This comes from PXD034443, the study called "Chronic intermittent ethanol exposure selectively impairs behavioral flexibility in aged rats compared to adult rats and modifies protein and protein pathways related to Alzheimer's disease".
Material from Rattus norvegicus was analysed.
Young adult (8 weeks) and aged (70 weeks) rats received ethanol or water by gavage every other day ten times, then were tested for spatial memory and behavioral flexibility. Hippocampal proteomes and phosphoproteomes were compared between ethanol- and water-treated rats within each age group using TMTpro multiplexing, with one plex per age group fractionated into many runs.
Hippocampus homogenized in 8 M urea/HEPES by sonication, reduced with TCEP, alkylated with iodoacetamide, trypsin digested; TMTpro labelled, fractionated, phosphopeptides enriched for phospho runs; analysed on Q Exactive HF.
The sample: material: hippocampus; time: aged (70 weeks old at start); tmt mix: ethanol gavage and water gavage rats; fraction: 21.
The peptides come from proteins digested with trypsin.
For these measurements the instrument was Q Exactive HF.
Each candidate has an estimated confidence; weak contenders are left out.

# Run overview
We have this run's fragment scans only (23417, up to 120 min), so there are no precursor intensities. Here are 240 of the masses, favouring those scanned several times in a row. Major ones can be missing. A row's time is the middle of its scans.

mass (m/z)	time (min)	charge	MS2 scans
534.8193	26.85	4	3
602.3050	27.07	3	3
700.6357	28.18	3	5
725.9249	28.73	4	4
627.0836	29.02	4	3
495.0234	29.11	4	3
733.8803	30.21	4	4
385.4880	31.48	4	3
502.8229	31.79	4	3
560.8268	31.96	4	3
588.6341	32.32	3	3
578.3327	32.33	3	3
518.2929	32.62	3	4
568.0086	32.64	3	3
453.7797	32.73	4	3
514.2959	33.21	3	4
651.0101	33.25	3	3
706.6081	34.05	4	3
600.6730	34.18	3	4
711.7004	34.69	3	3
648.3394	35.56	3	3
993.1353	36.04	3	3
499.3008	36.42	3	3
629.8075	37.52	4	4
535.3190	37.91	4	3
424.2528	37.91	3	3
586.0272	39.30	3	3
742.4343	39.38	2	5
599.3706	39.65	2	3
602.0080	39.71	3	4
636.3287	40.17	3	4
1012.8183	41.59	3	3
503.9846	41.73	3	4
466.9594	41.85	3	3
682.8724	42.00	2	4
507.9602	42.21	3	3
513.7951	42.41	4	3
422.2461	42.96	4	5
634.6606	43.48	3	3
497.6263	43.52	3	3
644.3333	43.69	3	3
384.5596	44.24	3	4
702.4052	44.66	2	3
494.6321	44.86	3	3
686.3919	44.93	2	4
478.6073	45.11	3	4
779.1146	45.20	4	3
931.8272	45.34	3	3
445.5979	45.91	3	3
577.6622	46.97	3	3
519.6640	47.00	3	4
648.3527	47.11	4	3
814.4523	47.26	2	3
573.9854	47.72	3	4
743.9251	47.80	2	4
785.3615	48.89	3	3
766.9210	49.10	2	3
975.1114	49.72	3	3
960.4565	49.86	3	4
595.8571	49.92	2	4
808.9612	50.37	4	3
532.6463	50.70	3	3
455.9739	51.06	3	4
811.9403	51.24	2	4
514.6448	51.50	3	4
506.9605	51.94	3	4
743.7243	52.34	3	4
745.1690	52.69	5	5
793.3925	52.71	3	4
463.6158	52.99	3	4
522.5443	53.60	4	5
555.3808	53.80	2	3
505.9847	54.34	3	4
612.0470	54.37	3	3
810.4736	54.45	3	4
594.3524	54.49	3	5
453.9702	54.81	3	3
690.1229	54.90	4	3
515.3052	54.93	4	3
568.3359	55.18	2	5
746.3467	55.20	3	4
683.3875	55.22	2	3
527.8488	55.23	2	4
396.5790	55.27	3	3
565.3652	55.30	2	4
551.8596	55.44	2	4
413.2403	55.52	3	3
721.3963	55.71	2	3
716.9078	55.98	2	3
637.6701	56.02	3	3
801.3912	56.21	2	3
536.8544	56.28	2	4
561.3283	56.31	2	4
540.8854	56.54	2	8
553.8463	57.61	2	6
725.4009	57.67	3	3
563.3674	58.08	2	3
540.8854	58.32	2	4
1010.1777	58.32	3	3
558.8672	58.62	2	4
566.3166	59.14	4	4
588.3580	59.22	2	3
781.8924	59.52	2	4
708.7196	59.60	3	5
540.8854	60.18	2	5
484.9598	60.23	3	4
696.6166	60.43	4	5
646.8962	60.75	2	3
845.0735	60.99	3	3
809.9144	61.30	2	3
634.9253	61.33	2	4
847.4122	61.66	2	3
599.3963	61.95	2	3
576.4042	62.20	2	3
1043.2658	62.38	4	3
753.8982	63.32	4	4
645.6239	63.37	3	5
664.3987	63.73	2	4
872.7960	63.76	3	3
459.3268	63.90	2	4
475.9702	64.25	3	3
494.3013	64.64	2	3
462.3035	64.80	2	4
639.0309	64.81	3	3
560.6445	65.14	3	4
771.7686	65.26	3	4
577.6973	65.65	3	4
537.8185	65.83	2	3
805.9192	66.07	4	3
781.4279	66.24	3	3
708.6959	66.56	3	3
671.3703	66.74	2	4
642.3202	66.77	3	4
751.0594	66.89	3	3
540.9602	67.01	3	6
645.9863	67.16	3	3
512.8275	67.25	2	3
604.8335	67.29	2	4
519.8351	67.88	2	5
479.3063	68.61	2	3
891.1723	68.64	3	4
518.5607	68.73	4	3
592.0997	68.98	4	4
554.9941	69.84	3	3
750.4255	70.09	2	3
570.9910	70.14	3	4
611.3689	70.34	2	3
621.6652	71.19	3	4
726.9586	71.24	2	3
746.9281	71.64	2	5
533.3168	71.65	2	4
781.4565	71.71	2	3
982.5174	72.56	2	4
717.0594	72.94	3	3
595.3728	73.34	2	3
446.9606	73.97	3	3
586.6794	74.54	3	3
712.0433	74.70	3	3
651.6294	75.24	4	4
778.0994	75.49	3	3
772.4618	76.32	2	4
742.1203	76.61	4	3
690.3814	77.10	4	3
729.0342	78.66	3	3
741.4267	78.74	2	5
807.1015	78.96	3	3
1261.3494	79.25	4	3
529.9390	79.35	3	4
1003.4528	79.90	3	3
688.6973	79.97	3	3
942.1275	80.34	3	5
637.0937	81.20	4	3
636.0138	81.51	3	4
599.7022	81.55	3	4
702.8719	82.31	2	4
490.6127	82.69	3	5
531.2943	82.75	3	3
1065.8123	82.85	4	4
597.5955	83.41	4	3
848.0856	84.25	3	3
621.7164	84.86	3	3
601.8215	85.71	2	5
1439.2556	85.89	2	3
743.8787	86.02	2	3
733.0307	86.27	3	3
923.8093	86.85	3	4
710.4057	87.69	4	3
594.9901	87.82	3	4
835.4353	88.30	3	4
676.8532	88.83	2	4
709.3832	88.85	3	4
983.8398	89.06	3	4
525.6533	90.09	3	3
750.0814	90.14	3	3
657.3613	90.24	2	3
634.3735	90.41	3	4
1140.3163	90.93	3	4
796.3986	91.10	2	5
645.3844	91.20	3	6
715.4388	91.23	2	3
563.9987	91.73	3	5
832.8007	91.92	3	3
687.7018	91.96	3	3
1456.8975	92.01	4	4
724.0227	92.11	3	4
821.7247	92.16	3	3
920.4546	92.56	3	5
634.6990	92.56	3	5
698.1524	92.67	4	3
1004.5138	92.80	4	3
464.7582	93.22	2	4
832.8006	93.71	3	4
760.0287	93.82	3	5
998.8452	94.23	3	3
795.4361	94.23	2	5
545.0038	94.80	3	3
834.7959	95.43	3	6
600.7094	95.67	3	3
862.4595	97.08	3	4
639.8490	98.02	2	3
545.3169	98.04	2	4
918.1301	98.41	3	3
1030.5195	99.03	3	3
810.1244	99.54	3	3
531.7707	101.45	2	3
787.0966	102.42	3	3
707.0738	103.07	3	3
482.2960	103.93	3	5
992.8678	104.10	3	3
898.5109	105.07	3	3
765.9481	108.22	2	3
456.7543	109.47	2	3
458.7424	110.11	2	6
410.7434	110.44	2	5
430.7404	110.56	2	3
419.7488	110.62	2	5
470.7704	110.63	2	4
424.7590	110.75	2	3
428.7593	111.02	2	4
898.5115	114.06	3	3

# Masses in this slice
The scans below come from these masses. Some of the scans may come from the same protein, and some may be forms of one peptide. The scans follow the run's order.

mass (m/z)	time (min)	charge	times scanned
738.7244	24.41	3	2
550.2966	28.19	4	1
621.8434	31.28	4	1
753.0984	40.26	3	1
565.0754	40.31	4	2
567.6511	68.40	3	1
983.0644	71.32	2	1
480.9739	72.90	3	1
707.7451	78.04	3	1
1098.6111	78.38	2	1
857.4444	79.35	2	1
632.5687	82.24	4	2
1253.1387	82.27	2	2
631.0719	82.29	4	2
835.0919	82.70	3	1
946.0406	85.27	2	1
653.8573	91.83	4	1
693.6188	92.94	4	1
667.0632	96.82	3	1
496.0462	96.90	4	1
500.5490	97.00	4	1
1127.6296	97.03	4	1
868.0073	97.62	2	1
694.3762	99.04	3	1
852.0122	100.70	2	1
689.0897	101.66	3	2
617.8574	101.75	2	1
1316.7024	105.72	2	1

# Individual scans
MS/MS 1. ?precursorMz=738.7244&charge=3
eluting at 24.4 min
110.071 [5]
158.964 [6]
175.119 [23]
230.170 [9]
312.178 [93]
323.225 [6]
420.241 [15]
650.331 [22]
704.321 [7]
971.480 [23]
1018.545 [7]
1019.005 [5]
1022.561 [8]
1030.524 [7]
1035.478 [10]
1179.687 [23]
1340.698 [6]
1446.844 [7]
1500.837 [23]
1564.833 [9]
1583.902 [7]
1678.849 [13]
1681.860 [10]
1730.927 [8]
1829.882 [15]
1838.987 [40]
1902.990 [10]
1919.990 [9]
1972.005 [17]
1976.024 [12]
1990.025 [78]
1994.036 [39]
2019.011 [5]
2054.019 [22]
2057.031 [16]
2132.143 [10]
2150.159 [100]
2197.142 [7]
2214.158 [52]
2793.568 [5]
Matched peaks:
175.119: y1
312.178: y2
1035.478: y9
1564.833: y11
420.241: b1
650.331: b3
1179.687: b5
1446.844: b8
1583.902: b9
1902.990: b12
704.321: y6-CH4SO
971.480: y9-CH4SO
1500.837: y11-CH4SO
1730.927: y13-CH4SO
1838.987: b12-CH4SO
2214.158: precursor
110.071: H immonium
Candidate: [TMTpro]-DTEPK[TMTpro]PGLHGM[Oxidation]DHR (99%)
Source protein: IQ motif and SEC7 domain-containing protein 1 (Iqsec1, A0A0G2JUG7)

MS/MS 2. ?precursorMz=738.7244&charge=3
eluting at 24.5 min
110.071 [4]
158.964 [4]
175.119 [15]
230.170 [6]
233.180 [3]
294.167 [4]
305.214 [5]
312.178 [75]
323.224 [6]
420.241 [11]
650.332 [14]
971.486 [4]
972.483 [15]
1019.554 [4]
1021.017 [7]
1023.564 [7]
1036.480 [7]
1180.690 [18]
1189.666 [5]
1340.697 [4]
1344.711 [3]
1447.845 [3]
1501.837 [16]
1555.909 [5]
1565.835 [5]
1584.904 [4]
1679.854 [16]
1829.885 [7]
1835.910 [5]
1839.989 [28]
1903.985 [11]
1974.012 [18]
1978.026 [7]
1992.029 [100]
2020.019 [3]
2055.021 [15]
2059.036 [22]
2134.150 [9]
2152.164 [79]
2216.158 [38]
The same precursor as scan 1 and at about the same time. The peaks in common include that scan's b1, b3, y1 and y2.
Matched peaks:
175.119: y1
312.178: y2
420.241: b1
650.332: b3
294.167: y2-H2O
971.486: y9-CH4SO
110.071: H immonium
305.214: intact tag
Candidate: [TMTpro]-DTEPK[TMTpro]PGLHGM[Oxidation]DHR (90%)
Source protein: IQ motif and SEC7 domain-containing protein 1 (Iqsec1, A0A0G2JUG7)

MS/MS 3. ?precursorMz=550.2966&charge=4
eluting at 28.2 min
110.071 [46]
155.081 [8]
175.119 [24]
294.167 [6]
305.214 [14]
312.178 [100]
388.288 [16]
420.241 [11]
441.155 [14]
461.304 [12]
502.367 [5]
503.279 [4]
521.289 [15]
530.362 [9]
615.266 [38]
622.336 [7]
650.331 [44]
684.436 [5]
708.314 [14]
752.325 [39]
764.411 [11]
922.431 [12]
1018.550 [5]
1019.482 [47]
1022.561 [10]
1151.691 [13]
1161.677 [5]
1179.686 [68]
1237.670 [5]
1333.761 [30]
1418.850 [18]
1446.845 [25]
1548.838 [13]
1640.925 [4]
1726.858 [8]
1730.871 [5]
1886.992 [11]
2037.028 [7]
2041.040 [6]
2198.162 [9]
Relative to scan 1, the neutral mass is about 15.99 Da lighter. The peaks in common include that scan's b1, b3, b5, b8, y1 and y2. Moved by the same mass: that scan's b12 to 1886.992, y9 to 1019.482, y11 to 1548.838.
Matched peaks:
175.119: y1
312.178: y2
615.266: y5
752.325: y6
922.431: y8
1019.482: y9
1548.838: y11
420.241: b1
521.289: b2
650.331: b3
1179.686: b5
1333.761: b7
1446.845: b8
1640.925: b10
1886.992: b12
294.167: y2-H2O
503.279: b2-H2O
1161.677: b5-H2O
622.336: a3
1151.691: a5
1418.850: a8
2198.162: precursor
155.081: internal PG
441.155: internal HGMD
502.367: internal PK[TMTpro]-CO
530.362: internal PK[TMTpro]
684.436: internal PK[TMTpro]PG
110.071: H immonium
305.214: intact tag
Candidate: [TMTpro]-DTEPK[TMTpro]PGLHGMDHR (99%)
Source protein: IQ motif and SEC7 domain-containing protein 1 (Iqsec1, A0A0G2JUG7)

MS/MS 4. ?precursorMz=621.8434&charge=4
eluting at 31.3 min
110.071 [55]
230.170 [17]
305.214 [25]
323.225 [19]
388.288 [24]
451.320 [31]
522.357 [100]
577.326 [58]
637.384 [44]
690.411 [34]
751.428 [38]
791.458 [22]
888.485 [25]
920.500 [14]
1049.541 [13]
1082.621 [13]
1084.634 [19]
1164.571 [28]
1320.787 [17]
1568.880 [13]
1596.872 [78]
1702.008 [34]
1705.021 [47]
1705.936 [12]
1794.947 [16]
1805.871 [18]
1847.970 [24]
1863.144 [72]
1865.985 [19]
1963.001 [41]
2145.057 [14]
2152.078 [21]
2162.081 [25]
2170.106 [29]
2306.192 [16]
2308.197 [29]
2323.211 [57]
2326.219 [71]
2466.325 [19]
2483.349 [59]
Matched peaks:
451.320: y1
522.357: y2
637.384: y3
751.428: y4
888.485: y5
1320.787: y6
1794.947: y10
577.326: b3
690.411: b4
791.458: b5
920.500: b6
1049.541: b7
1164.571: b8
1596.872: b9
1847.970: b11
1963.001: b12
1568.880: a9
110.071: H immonium
305.214: intact tag
Candidate: [TMTpro]-TGNLTEEDK[TMTpro]HNN[Deamidated]AK[TMTpro] (98%)
Source protein: Plastin-3 (Pls3, Q63598)

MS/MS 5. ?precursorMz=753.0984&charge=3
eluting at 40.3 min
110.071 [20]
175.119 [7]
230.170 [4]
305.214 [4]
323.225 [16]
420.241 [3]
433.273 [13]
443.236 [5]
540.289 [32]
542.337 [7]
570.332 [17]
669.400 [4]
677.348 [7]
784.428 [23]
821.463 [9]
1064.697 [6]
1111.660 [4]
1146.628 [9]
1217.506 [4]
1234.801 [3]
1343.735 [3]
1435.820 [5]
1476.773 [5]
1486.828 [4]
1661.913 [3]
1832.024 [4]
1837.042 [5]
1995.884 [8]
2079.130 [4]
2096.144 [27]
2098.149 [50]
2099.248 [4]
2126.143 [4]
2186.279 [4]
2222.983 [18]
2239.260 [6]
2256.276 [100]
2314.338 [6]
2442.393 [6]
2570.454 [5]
Matched peaks:
175.119: y1
821.463: y7
1146.628: y10
420.241: b1
1111.660: b5
110.071: H immonium
305.214: intact tag
Candidate: [TMTpro]-DTGK[TMTpro]TPVEPEVAIHR (90%)
Source protein: Small ribosomal subunit protein uS10 (Rps20, P60868)

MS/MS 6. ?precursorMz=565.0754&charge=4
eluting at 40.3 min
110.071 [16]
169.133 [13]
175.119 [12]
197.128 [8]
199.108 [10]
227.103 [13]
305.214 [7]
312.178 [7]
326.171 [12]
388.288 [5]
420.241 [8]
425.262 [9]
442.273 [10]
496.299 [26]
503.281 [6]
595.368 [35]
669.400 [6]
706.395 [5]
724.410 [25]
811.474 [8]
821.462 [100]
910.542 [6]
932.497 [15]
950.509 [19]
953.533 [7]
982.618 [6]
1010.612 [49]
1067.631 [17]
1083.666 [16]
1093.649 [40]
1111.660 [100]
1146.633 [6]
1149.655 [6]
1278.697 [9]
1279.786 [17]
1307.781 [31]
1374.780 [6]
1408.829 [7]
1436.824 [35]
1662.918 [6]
The same neutral mass as scan 5, in a different charge state and at about the same time. Shared peaks include scan 5's b1, b5, y1, y7 and y10.
Matched peaks:
175.119: y1
312.178: y2
425.262: y3
496.299: y4
595.368: y5
724.410: y6
821.462: y7
950.509: y8
1146.633: y10
420.241: b1
1010.612: b4
1111.660: b5
1307.781: b7
1436.824: b8
1662.918: b10
706.395: y6-H2O
932.497: y8-H2O
503.281: b2-H2O
1093.649: b5-H2O
982.618: a4
1083.666: a5
1279.786: a7
1408.829: a8
169.133: internal PV-CO
197.128: internal PV
199.108: internal TP
227.103: internal EP
326.171: internal PVE
110.071: H immonium
305.214: intact tag
Candidate: [TMTpro]-DTGK[TMTpro]TPVEPEVAIHR (99%)
Source protein: Small ribosomal subunit protein uS10 (Rps20, P60868)

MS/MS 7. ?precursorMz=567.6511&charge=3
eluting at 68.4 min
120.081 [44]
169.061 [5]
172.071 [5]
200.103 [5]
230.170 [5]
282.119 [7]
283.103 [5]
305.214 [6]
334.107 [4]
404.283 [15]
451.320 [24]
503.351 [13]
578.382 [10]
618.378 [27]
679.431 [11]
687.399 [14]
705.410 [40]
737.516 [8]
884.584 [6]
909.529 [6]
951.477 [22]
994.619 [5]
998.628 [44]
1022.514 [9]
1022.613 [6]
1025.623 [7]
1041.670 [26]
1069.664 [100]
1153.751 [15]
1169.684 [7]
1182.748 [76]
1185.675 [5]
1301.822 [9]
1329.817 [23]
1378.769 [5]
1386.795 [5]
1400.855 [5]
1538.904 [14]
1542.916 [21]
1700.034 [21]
Matched peaks:
451.320: y1
679.431: y3
404.283: b1
503.351: b2
618.378: b3
705.410: b4
951.477: b6
1022.514: b7
687.399: b4-H2O
334.107: internal DSM
305.214: intact tag
Candidate: [TMTpro]-VVDSMDALDK[TMTpro] (99%)
Source protein: Large ribosomal subunit protein uL29m (Mrpl47, F7EW23)

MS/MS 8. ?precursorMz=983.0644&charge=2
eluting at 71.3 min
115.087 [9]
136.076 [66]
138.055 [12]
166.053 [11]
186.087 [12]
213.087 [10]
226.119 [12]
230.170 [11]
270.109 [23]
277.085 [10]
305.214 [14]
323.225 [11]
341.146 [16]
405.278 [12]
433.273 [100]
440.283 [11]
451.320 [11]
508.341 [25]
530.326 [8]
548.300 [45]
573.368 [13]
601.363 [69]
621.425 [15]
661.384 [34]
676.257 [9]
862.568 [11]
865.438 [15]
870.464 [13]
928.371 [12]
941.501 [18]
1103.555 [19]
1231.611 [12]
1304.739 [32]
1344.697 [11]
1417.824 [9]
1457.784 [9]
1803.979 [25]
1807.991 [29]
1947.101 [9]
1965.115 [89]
Matched peaks:
451.320: y1
508.341: y2
621.425: y3
862.568: y5
1304.739: y9
1417.824: y10
433.273: b1
548.300: b2
661.384: b3
1103.555: b7
1231.611: b8
1344.697: b9
1457.784: b10
405.278: a1
1965.115: precursor
305.214: intact tag
Candidate: [TMTpro]-QDLPETDQLLGK[TMTpro] (99%)
Source protein: [F-actin]-monooxygenase MICAL1 (Mical1, D3ZBP4)

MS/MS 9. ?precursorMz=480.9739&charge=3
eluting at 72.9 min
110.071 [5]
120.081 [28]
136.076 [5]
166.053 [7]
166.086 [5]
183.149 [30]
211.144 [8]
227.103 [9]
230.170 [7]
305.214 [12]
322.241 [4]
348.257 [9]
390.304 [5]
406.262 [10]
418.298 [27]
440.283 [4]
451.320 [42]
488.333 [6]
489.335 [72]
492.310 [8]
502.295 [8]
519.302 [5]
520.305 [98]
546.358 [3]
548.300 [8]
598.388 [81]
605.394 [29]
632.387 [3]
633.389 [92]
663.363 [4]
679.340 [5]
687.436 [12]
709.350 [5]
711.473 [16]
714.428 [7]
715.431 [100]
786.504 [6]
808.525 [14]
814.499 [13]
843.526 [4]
Matched peaks:
451.320: y1
598.388: y2
711.473: y3
808.525: y4
406.262: b1
520.305: b2
633.389: b3
843.526: b5
502.295: b2-H2O
492.310: a2
605.394: a3
183.149: internal LP-CO
211.144: internal LP
120.081: F immonium
305.214: intact tag
Candidate: [TMTpro]-TNLPIFK[TMTpro] (99%)
Source protein: RCG36369, isoform CRA_b (rCG_36369, A6IQ98)

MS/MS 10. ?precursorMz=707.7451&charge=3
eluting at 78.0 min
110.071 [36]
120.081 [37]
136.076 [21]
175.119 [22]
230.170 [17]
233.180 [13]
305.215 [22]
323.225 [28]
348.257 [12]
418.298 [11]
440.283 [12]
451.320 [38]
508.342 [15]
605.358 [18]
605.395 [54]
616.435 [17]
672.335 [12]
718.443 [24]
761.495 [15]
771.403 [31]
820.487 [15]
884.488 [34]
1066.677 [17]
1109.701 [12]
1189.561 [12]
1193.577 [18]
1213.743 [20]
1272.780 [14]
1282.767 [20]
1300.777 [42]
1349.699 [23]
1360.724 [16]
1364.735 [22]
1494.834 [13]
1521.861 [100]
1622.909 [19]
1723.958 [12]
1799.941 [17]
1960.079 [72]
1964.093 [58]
Matched peaks: -
Candidate: no reliable match

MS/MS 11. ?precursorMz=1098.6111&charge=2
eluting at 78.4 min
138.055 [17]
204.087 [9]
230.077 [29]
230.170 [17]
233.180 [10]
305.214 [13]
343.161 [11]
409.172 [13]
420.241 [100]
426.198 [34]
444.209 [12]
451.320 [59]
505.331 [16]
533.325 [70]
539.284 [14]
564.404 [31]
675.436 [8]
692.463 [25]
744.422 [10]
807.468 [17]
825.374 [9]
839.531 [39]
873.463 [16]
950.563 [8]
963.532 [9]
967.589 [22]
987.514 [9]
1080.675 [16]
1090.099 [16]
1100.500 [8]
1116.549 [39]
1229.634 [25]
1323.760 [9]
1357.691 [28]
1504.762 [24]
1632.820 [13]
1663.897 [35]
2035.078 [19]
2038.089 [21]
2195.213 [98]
Matched peaks:
451.320: y1
564.404: y2
692.463: y3
839.531: y4
967.589: y5
1080.675: y6
1323.760: y8
1663.897: y11
420.241: b1
533.325: b2
744.422: b4
873.463: b5
987.514: b6
1116.549: b7
1229.634: b8
1357.691: b9
1504.762: b10
1632.820: b11
675.436: y3-NH3
950.563: y5-NH3
505.331: a2
1090.099: precursor-NH3(2+)
305.214: intact tag
Candidate: [TMTpro]-DIPNENELQFQIK[TMTpro] (99%)
Source protein: AP-2 complex subunit beta (Ap2b1, P62944)

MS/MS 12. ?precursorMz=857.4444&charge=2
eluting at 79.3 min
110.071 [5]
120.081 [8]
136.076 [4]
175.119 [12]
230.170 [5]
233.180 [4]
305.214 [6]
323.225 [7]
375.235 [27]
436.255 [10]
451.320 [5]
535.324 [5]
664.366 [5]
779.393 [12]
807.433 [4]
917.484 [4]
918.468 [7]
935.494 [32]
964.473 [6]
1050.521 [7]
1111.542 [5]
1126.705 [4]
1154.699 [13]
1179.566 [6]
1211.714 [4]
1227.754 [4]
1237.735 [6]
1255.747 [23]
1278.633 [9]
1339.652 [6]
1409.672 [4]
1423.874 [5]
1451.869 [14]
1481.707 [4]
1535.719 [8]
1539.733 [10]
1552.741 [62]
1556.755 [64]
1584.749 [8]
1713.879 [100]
Matched peaks:
175.119: y1
375.235: y3
807.433: y7
935.494: y8
1050.521: y9
1179.566: y10
1278.633: y11
436.255: b1
535.324: b2
664.366: b3
779.393: b4
964.473: b6
1111.542: b7
1339.652: b9
917.484: y8-H2O
918.468: y8-NH3
1713.879: precursor
120.081: F immonium
305.214: intact tag
Candidate: [TMTpro]-MVEDQGFLDSLR (99%)
Source protein: AP-2 complex subunit beta (Ap2b1, P62944)

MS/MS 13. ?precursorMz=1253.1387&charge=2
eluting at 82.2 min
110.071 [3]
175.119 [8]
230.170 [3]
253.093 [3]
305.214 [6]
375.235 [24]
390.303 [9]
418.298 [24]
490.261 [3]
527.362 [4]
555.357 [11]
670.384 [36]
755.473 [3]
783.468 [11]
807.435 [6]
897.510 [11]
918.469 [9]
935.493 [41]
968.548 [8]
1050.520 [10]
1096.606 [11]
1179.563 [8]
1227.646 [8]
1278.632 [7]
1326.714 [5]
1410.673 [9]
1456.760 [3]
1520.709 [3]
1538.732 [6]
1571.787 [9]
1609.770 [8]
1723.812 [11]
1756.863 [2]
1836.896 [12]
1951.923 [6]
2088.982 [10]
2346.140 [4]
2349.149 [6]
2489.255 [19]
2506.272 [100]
Relative to scan 12, this peptide measures about 791.39 Da heavier. Shared peaks include that scan's y1, y3, y7, y8, y9, y10 and y11. Shifted by that mass: scan 12's b1 to 1227.646 (b8 here), b2 to 1326.714 (b9 here).
Matched peaks:
175.119: y1
375.235: y3
490.261: y4
807.435: y7
935.493: y8
1050.520: y9
1179.563: y10
1278.632: y11
418.298: b1
555.357: b2
670.384: b3
783.468: b4
897.510: b5
968.548: b6
1096.606: b7
1227.646: b8
1326.714: b9
1520.709: y13-NH3
390.303: a1
527.362: a2
755.473: a4
253.093: internal HD
110.071: H immonium
305.214: intact tag
Candidate: [TMTpro]-LHDINAQMVEDQGFLDSLR (99%)
Source protein: AP-2 complex subunit beta (Ap2b1, P62944)

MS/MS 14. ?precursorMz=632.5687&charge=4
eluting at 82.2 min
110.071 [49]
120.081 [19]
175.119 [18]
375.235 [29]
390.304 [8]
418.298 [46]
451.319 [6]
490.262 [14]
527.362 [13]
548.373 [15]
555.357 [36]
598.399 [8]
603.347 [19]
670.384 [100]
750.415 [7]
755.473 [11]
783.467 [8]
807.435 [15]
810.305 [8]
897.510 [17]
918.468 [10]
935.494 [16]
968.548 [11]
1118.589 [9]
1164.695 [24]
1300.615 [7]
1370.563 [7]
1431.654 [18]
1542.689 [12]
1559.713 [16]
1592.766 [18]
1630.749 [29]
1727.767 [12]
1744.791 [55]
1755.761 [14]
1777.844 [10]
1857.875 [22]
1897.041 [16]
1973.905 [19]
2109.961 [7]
Relative to scan 13, this peptide measures about 21.98 Da heavier. Shared peaks include scan 13's b4, b5, b6, y1, y3, y4, y7 and y8. Moved by the same mass: that scan's y11 to 1300.615.
Matched peaks:
175.119: y1
375.235: y3
490.262: y4
603.347: y5
750.415: y6
807.435: y7
935.494: y8
1300.615: y11
1431.654: y12
1559.713: y13
1630.749: y14
1744.791: y15
1857.875: y16
2109.961: y18
418.298: b1
555.357: b2
670.384: b3
783.467: b4
897.510: b5
968.548: b6
1592.766: b11
1777.844: b13
918.468: y8-NH3
1542.689: y13-NH3
1727.767: y15-NH3
390.304: a1
527.362: a2
755.473: a4
110.071: H immonium
120.081: F immonium
Candidate: [TMTpro]-LHDINAQMVEDQGFLDSLR, carrying a sodium ion in place of a proton (+21.982 Da) at an undetermined site (90%)
Source protein: AP-2 complex subunit beta (Ap2b1, P62944)

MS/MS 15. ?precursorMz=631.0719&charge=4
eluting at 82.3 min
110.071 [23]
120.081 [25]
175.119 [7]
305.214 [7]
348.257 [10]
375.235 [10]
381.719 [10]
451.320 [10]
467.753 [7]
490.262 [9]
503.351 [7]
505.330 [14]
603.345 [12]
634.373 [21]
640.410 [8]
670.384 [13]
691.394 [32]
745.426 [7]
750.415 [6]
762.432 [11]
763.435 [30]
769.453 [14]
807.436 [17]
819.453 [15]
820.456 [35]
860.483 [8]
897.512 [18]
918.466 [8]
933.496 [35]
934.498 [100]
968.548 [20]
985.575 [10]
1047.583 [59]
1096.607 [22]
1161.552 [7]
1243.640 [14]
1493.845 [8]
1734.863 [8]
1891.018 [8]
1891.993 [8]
Compared with scan 13, the neutral mass is about 16.00 Da heavier. Shared peaks include scan 13's b3, b5, b6, b7, y1, y3, y4 and y7. Shifted by that mass: scan 13's b8 to 1243.640.
Matched peaks:
175.119: y1
375.235: y3
490.262: y4
603.345: y5
750.415: y6
807.436: y7
670.384: b3
897.512: b5
968.548: b6
1096.607: b7
1243.640: b8
918.466: y8-NH3
1161.552: y10-H2O
110.071: H immonium
120.081: F immonium
305.214: intact tag
Candidate: [TMTpro]-LHDINAQM[Oxidation]VEDQGFLDSLR (99%)
Source protein: AP-2 complex subunit beta (Ap2b1, P62944)

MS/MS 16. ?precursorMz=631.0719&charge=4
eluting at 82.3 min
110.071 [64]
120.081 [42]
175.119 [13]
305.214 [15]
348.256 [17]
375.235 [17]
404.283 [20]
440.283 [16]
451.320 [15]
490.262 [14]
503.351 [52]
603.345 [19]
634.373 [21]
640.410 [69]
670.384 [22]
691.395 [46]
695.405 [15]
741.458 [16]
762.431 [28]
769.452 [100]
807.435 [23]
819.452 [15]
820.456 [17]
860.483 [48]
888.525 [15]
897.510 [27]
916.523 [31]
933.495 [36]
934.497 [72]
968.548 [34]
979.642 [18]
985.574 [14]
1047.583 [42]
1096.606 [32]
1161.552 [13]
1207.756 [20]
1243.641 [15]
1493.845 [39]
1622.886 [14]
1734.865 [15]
Same precursor as scan 15 and at about the same time. Shared peaks include scan 15's b6, b7, b8, y1, y3, y4, y5 and y7.
Matched peaks:
175.119: y1
375.235: y3
490.262: y4
603.345: y5
807.435: y7
670.384: b3
897.510: b5
968.548: b6
1096.606: b7
1243.641: b8
1161.552: y10-H2O
110.071: H immonium
120.081: F immonium
305.214: intact tag
Candidate: [TMTpro]-LHDINAQM[Oxidation]VEDQGFLDSLR (99%)
Source protein: AP-2 complex subunit beta (Ap2b1, P62944)

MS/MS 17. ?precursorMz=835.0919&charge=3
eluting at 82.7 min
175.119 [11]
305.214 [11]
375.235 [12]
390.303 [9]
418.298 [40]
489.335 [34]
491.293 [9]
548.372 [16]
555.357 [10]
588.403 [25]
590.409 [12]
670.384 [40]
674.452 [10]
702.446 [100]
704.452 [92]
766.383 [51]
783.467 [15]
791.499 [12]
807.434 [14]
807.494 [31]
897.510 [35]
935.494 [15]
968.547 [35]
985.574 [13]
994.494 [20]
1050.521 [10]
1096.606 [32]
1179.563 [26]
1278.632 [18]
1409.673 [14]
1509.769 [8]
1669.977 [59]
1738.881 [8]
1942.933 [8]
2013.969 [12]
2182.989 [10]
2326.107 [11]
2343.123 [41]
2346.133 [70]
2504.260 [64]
Matched peaks:
175.119: y1
375.235: y3
807.434: y7
935.494: y8
1050.521: y9
418.298: b1
555.357: b2
670.384: b3
783.467: b4
897.510: b5
968.547: b6
1096.606: b7
390.303: a1
305.214: intact tag
Candidate: [TMTpro]-LHDINAQM[Oxidation]VE[Dehydrated]DQGFLDSLR (25%)
Source protein: AP-2 complex subunit beta (Ap2b1, P62944), if the peptide is right

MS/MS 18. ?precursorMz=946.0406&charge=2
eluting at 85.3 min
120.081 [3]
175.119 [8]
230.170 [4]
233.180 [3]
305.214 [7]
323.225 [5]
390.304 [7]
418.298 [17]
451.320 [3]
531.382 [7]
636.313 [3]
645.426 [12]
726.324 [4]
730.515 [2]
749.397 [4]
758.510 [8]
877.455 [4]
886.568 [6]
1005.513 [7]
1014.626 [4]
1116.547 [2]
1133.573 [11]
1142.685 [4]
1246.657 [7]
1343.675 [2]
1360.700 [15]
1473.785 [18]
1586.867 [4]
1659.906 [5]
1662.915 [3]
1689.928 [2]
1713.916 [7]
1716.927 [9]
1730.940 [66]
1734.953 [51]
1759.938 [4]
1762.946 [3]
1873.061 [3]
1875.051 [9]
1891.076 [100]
Matched peaks:
175.119: y1
636.313: y5
749.397: y6
877.455: y7
1005.513: y8
1133.573: y9
1246.657: y10
1360.700: y11
1473.785: y12
418.298: b1
531.382: b2
645.426: b3
758.510: b4
886.568: b5
1014.626: b6
1142.685: b7
1116.547: y9-NH3
1343.675: y11-NH3
390.304: a1
730.515: a4
1891.076: precursor
305.214: intact tag
Candidate: [TMTpro]-LLNIQQQLTC[Carbamidomethyl]SLR (99%)
Source protein: Sperm antigen with calponin homology and coiled-coil domains 1 (Specc1, A0A0G2K5D7)

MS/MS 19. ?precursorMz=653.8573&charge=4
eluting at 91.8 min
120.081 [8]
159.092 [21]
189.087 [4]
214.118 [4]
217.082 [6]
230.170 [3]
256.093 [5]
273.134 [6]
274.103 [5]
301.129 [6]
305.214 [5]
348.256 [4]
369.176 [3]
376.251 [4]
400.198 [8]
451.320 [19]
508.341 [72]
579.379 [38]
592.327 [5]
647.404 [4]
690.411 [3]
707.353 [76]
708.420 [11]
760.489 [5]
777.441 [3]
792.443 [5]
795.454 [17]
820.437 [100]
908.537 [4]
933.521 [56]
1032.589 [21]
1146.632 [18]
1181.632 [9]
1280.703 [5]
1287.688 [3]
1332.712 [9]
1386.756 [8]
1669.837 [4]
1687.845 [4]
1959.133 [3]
Matched peaks:
451.320: y1
508.341: y2
579.379: y3
708.420: y4
795.454: y5
908.537: y6
1181.632: y9
1280.703: y10
376.251: b1
592.327: b3
707.353: b4
820.437: b5
933.521: b6
1032.589: b7
1146.632: b8
1332.712: b9
690.411: y4-H2O
777.441: y5-H2O
1687.845: b13-NH3
348.256: a1
792.443: a5
189.087: internal TD-CO
214.118: internal VN
217.082: internal TD
256.093: internal N[Deamidated]GT-H2O
273.134: internal NW-CO
274.103: internal N[Deamidated]GT
301.129: internal NW
400.198: internal VNW
159.092: W immonium
305.214: intact tag
Candidate: [TMTpro]-ATDDIIVNWVN[Deamidated]GTLSEAGK[TMTpro] (90%)
Source protein: Plastin-3 (Pls3, Q63598)

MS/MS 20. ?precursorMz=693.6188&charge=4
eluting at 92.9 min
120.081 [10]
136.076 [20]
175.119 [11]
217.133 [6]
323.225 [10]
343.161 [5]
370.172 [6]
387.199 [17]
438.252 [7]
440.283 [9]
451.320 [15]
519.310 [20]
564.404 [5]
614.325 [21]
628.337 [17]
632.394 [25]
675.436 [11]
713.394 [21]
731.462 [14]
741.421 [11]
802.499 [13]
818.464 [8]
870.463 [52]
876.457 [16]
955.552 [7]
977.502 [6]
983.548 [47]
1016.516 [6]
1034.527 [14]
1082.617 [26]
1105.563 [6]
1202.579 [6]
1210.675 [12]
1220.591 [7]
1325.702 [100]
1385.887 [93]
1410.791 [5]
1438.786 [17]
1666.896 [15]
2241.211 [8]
Matched peaks:
175.119: y1
387.199: y3
614.325: y5
713.394: y6
876.457: y7
977.502: y8
1034.527: y9
1105.563: y10
1220.591: y11
628.337: b3
741.421: b4
870.463: b5
983.548: b6
1082.617: b7
1210.675: b8
1325.702: b9
1438.786: b10
1666.896: b12
370.172: y3-NH3
1016.516: y9-H2O
1202.579: y11-H2O
955.552: a6
1410.791: a10
343.161: internal VQD
136.076: Y immonium
Candidate: [TMTpro]-EGHIEIVQDLLDAGTYVNIPDR (99%)
Source protein: Kinase D-interacting substrate of 220 kDa (Kidins220, Q9EQG6)

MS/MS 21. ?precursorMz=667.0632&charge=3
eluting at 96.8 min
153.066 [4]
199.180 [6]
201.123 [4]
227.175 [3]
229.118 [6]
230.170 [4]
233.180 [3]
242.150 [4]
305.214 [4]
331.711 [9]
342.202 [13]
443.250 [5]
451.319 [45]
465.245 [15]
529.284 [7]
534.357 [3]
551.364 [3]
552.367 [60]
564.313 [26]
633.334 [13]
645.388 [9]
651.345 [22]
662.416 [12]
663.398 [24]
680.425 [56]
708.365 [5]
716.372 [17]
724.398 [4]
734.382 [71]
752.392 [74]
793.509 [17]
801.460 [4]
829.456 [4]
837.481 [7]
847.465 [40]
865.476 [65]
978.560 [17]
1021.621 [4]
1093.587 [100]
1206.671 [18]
Matched peaks:
451.319: y1
552.367: y2
680.425: y3
793.509: y4
1021.621: y6
465.245: b1
564.313: b2
651.345: b3
752.392: b4
865.476: b5
978.560: b6
1093.587: b7
1206.671: b8
534.357: y2-H2O
662.416: y3-H2O
663.398: y3-NH3
331.711: y3-H2O(2+)
633.334: b3-H2O
734.382: b4-H2O
847.465: b5-H2O
724.398: a4
837.481: a5
199.180: internal LL-CO
201.123: internal LD-CO
227.175: internal LL
229.118: internal LD
242.150: internal IQ
342.202: internal LLD
443.250: internal TLLD
305.214: intact tag
Candidate: [TMTpro]-C[Carbamidomethyl]VSTLLDLIQTK[TMTpro] (99%)
Source protein: AP-2 complex subunit beta (Ap2b1, P62944) (or a close relative)

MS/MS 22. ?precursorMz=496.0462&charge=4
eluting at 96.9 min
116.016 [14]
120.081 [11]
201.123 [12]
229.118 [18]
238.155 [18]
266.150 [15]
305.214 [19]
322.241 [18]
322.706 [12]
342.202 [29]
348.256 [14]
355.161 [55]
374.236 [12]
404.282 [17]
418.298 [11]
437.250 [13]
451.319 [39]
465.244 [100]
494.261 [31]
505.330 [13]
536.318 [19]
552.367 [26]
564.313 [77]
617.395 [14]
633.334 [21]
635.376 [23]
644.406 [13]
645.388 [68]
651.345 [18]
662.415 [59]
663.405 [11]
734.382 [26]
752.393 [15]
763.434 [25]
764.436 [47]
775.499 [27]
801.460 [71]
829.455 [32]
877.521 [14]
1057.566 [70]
Matched peaks:
451.319: y1
662.415: y3
775.499: y4
465.244: b1
564.313: b2
651.345: b3
752.393: b4
644.406: y3-H2O
645.388: y3-NH3
322.706: y3-H2O(2+)
633.334: b3-H2O
734.382: b4-H2O
437.250: a1
536.318: a2
201.123: internal LD-CO
229.118: internal LD
342.202: internal LLD
305.214: intact tag
Candidate: [TMTpro]-C[Carbamidomethyl]VSTLLDLIQT[Dehydrated]K[TMTpro] (40%)
Source protein: AP-2 complex subunit beta (Ap2b1, P62944) (or a close relative), if the peptide is right

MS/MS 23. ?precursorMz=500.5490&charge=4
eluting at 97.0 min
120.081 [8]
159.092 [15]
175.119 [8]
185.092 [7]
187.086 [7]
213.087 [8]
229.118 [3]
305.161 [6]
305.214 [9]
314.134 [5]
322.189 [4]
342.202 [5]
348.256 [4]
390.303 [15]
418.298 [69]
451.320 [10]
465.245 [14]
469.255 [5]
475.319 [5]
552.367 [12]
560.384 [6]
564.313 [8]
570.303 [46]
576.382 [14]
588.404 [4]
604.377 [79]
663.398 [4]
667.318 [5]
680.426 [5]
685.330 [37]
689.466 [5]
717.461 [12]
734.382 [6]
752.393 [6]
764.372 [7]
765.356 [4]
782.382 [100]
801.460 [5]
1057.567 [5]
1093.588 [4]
Same neutral mass as scan 21, at another charge and at about the same time. Shared peaks include that scan's b1, b2, b4, b7, y1, y2 and y3.
Matched peaks:
451.320: y1
552.367: y2
680.426: y3
465.245: b1
564.313: b2
752.393: b4
1093.588: b7
663.398: y3-NH3
734.382: b4-H2O
305.214: intact tag
Candidate: [TMTpro]-C[Carbamidomethyl]VSTLLDLIQTK[TMTpro] (90%)
Source protein: AP-2 complex subunit beta (Ap2b1, P62944) (or a close relative)

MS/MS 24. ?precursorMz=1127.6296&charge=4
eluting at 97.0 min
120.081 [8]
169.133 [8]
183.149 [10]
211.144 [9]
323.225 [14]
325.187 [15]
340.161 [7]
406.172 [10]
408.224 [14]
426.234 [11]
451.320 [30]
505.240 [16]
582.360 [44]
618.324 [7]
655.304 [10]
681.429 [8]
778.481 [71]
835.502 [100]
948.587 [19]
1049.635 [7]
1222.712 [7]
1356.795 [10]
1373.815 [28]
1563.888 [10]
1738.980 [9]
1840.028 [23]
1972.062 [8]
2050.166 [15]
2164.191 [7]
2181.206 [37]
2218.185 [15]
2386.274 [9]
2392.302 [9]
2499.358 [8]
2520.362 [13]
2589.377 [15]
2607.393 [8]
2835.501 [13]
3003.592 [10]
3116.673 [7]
Matched peaks:
451.320: y1
582.360: y2
681.429: y3
778.481: y4
835.502: y5
948.587: y6
1049.635: y7
1373.815: y10
1738.980: b14
1840.028: b15
2050.166: b17
2181.206: b18
2392.302: b20
2520.362: b21
2607.393: b22
2835.501: b24
1356.795: y10-NH3
2164.191: b18-NH3
2589.377: b22-H2O
3003.592: b26-H2O
3116.673: b27-H2O
183.149: internal IP-CO
211.144: internal IP
325.187: internal PLN
340.161: internal PNQ
426.234: internal PLNT
655.304: internal PNQSID
120.081: F immonium
Candidate: [TMTpro]-NSFGVIPSTPLAIHTPLMPNQSIDVSLPLNTLGPVMK[TMTpro] (90%)
Source protein: AP-2 complex subunit beta (Ap2b1, P62944)

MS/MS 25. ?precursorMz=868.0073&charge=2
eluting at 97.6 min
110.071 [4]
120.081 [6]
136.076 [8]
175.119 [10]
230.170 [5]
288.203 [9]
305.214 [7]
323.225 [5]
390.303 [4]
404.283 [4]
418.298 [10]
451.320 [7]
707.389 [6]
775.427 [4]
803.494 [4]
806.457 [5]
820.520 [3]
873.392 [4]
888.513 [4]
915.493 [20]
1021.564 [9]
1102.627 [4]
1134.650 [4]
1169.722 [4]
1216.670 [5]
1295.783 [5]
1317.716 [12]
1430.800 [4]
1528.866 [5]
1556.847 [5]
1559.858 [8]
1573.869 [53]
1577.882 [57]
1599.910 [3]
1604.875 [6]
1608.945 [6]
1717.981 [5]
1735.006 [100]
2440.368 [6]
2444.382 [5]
Matched peaks:
175.119: y1
288.203: y2
1102.627: y9
1216.670: y10
1317.716: y11
418.298: b1
803.494: b5
1021.564: b6
1134.650: b7
915.493: y7-NH3
390.303: a1
1735.006: precursor
305.214: intact tag
Candidate: [TMTpro]-LTNGIW[Dioxidation]ILAELR (90%)
Source protein: AP-2 complex subunit beta (Ap2b1, P62944)

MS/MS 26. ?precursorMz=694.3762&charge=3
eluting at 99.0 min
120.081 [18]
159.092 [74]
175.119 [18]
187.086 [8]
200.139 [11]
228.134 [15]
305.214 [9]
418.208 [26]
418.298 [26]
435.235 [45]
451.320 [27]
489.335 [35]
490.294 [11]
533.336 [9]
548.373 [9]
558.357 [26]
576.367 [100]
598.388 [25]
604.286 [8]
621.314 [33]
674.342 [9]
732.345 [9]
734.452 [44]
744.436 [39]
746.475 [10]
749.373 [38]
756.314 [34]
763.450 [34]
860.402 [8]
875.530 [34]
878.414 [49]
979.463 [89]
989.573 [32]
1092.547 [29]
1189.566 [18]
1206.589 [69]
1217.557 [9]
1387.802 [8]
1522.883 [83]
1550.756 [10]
Matched peaks:
175.119: y1
435.235: y3
621.314: y4
749.373: y5
878.414: y6
979.463: y7
1092.547: y8
1206.589: y9
418.298: b1
489.335: b2
576.367: b3
875.530: b5
989.573: b6
418.208: y3-NH3
604.286: y4-NH3
732.345: y5-NH3
860.402: y6-H2O
1189.566: y9-NH3
558.357: b3-H2O
744.436: b4-H2O
548.373: a3
200.139: internal IN-CO
228.134: internal IN
159.092: W immonium
305.214: intact tag
Candidate: [TMTpro]-LASWINLTEQWPYR (99%)
Source protein: Kinase D-interacting substrate of 220 kDa (Kidins220, Q9EQG6)

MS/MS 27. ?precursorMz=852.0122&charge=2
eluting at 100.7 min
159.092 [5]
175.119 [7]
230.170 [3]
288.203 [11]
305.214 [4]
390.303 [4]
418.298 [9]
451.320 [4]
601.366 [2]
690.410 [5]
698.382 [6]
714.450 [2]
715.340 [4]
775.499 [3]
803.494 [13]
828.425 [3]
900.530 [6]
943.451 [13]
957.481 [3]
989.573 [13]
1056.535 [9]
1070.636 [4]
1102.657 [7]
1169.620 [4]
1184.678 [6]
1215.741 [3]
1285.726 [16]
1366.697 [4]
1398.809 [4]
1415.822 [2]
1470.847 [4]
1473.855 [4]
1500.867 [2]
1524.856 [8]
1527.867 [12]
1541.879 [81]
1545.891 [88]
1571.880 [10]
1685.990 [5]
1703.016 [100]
Relative to scan 25, this peptide measures about 31.99 Da lighter. Recurring here: that scan's b1, b5, y1 and y2. Shifted by that mass: that scan's b6 to 989.573, b7 to 1102.657, y9 to 1070.636, y10 to 1184.678, y11 to 1285.726.
Matched peaks:
175.119: y1
288.203: y2
601.366: y5
714.450: y6
900.530: y7
1070.636: y9
1184.678: y10
1285.726: y11
418.298: b1
690.410: b4
803.494: b5
989.573: b6
1102.657: b7
1215.741: b8
1415.822: b10
390.303: a1
775.499: a5
1703.016: precursor
159.092: W immonium
305.214: intact tag
Candidate: [TMTpro]-LTNGIWILAELR (99%)
Source protein: AP-2 complex subunit beta (Ap2b1, P62944)

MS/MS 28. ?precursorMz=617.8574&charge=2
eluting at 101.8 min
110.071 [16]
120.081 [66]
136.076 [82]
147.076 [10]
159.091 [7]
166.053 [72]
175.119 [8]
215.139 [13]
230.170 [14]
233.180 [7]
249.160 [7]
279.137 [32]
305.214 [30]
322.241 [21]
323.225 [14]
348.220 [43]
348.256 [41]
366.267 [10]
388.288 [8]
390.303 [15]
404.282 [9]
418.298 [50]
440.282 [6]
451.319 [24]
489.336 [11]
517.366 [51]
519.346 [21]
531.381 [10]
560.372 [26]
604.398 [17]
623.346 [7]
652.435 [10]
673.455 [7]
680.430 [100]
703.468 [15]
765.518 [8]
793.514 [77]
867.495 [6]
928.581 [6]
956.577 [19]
Matched peaks:
166.053: y1
279.137: y2
418.298: b1
517.366: b2
680.430: b3
793.514: b4
956.577: b5
215.139: y2-CH4SO
390.303: a1
652.435: a3
765.518: a4
928.581: a5
136.076: Y immonium
305.214: intact tag
Candidate: [TMTpro]-LVYLYLM[Oxidation] (99%)
Source protein: AP-2 complex subunit beta (Ap2b1, P62944) (or a close relative)

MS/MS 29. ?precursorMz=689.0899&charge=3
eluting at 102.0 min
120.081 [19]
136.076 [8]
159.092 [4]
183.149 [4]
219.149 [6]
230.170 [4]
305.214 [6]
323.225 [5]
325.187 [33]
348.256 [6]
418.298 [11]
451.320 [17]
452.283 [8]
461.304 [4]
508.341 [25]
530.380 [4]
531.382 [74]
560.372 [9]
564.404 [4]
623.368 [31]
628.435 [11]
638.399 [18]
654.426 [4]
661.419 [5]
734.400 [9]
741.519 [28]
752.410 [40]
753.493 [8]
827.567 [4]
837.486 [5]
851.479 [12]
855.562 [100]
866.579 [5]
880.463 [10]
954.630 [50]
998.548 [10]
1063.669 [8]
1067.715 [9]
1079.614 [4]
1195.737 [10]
Matched peaks:
451.320: y1
508.341: y2
623.368: y3
752.410: y4
851.479: y5
998.548: y6
418.298: b1
531.382: b2
628.435: b3
741.519: b4
855.562: b5
954.630: b6
1067.715: b7
734.400: y4-H2O
827.567: a5
325.187: internal PLN
120.081: F immonium
305.214: intact tag
Candidate: [TMTpro]-LIPLNVLFVEDGK[TMTpro] (99%)
Source protein: AP-2 complex subunit beta (Ap2b1, P62944)

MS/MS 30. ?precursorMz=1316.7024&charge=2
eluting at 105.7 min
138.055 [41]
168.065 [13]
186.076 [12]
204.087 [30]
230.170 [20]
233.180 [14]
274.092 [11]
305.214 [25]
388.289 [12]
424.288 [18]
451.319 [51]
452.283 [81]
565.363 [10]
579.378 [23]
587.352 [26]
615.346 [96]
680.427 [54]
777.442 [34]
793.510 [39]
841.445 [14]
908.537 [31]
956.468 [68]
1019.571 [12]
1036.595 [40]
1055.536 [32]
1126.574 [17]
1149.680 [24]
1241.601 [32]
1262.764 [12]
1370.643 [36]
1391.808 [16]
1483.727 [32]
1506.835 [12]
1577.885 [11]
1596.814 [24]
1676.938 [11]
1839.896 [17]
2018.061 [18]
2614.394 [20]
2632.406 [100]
Matched peaks:
451.319: y1
579.378: y2
680.427: y3
793.510: y4
908.537: y5
1036.595: y6
1149.680: y7
1262.764: y8
1391.808: y9
1506.835: y10
1676.938: y12
2018.061: y15
452.283: b1
615.346: b2
841.445: b4
956.468: b5
1055.536: b6
1126.574: b7
1241.601: b8
1370.643: b9
1483.727: b10
1596.814: b11
1839.896: b13
1019.571: y6-NH3
424.288: a1
587.352: a2
2632.406: precursor
305.214: intact tag
Candidate: [TMTpro]-FYPEDVADELIQDITQK[TMTpro] (99%)
Source protein: Ezrin (Ezr, P31977)

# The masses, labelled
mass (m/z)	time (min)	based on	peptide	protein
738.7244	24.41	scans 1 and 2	[TMTpro]-DTEPK[TMTpro]PGLHGM[Oxidation]DHR	Iqsec1
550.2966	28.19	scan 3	[TMTpro]-DTEPK[TMTpro]PGLHGMDHR	Iqsec1
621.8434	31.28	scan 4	[TMTpro]-TGNLTEEDK[TMTpro]HNN[Deamidated]AK[TMTpro]	Pls3
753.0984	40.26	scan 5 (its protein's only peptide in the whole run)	[TMTpro]-DTGK[TMTpro]TPVEPEVAIHR	Rps20 (rests on one peptide)
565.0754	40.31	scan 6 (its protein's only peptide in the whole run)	[TMTpro]-DTGK[TMTpro]TPVEPEVAIHR	Rps20 (rests on one peptide)
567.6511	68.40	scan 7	[TMTpro]-VVDSMDALDK[TMTpro]	Mrpl47
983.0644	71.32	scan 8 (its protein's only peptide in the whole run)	[TMTpro]-QDLPETDQLLGK[TMTpro]	Mical1 (rests on one peptide)
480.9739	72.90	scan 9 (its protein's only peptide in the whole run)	[TMTpro]-TNLPIFK[TMTpro]	RCG36369, isoform CRA_b (A6IQ98) (rests on one peptide)
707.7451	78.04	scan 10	unknown	-
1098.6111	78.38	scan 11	[TMTpro]-DIPNENELQFQIK[TMTpro]	Ap2b1
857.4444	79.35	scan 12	[TMTpro]-MVEDQGFLDSLR	Ap2b1
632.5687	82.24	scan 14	[TMTpro]-LHDINAQMVEDQGFLDSLR + a sodium ion in place of a proton (+21.982 Da) (site open)	Ap2b1
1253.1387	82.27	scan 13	[TMTpro]-LHDINAQMVEDQGFLDSLR	Ap2b1
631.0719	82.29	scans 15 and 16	[TMTpro]-LHDINAQM[Oxidation]VEDQGFLDSLR	Ap2b1
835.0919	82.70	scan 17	[TMTpro]-LHDINAQM[Oxidation]VE[Dehydrated]DQGFLDSLR (only a guess)	Ap2b1, if the peptide is right
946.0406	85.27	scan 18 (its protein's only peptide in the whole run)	[TMTpro]-LLNIQQQLTC[Carbamidomethyl]SLR	Specc1 (rests on one peptide)
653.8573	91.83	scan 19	[TMTpro]-ATDDIIVNWVN[Deamidated]GTLSEAGK[TMTpro]	Pls3
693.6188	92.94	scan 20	[TMTpro]-EGHIEIVQDLLDAGTYVNIPDR	Kidins220
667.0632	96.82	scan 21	[TMTpro]-C[Carbamidomethyl]VSTLLDLIQTK[TMTpro]	Ap2b1 (or a close relative)
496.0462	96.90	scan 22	[TMTpro]-C[Carbamidomethyl]VSTLLDLIQT[Dehydrated]K[TMTpro] (only a guess)	Ap2b1 (or a close relative), if the peptide is right
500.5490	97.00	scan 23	[TMTpro]-C[Carbamidomethyl]VSTLLDLIQTK[TMTpro]	Ap2b1 (or a close relative)
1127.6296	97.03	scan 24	[TMTpro]-NSFGVIPSTPLAIHTPLMPNQSIDVSLPLNTLGPVMK[TMTpro]	Ap2b1
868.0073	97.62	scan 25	[TMTpro]-LTNGIW[Dioxidation]ILAELR	Ap2b1
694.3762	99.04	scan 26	[TMTpro]-LASWINLTEQWPYR	Kidins220
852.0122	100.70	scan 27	[TMTpro]-LTNGIWILAELR	Ap2b1
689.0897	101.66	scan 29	[TMTpro]-LIPLNVLFVEDGK[TMTpro]	Ap2b1
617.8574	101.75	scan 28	[TMTpro]-LVYLYLM[Oxidation]	Ap2b1 (or a close relative)
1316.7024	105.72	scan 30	[TMTpro]-FYPEDVADELIQDITQK[TMTpro]	Ezr

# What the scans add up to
- Scans 4 and 19: 2 peptides of Plastin-3 (Pls3, Q63598). These scans cover residues 519-537 and 574-587 of its 630 residues.
- Scans 11, 12, 13, 14, 15, 16, 21, 23, 24, 25, 27, 28 and 29: 8 peptides of AP-2 complex subunit beta (Ap2b1, P62944). These scans cover residues 68-74, 148-166, 391-402, 760-796, 819-831, 843-855 and 893-904 of its 937 residues. 2 of the peptides could also come from a close relative. Scans 17 and 22 may belong here too.
- Scans 20 and 26: 2 peptides of Kinase D-interacting substrate of 220 kDa (Kidins220, Q9EQG6). These scans cover residues 246-267 and 965-978 of its 1762 residues.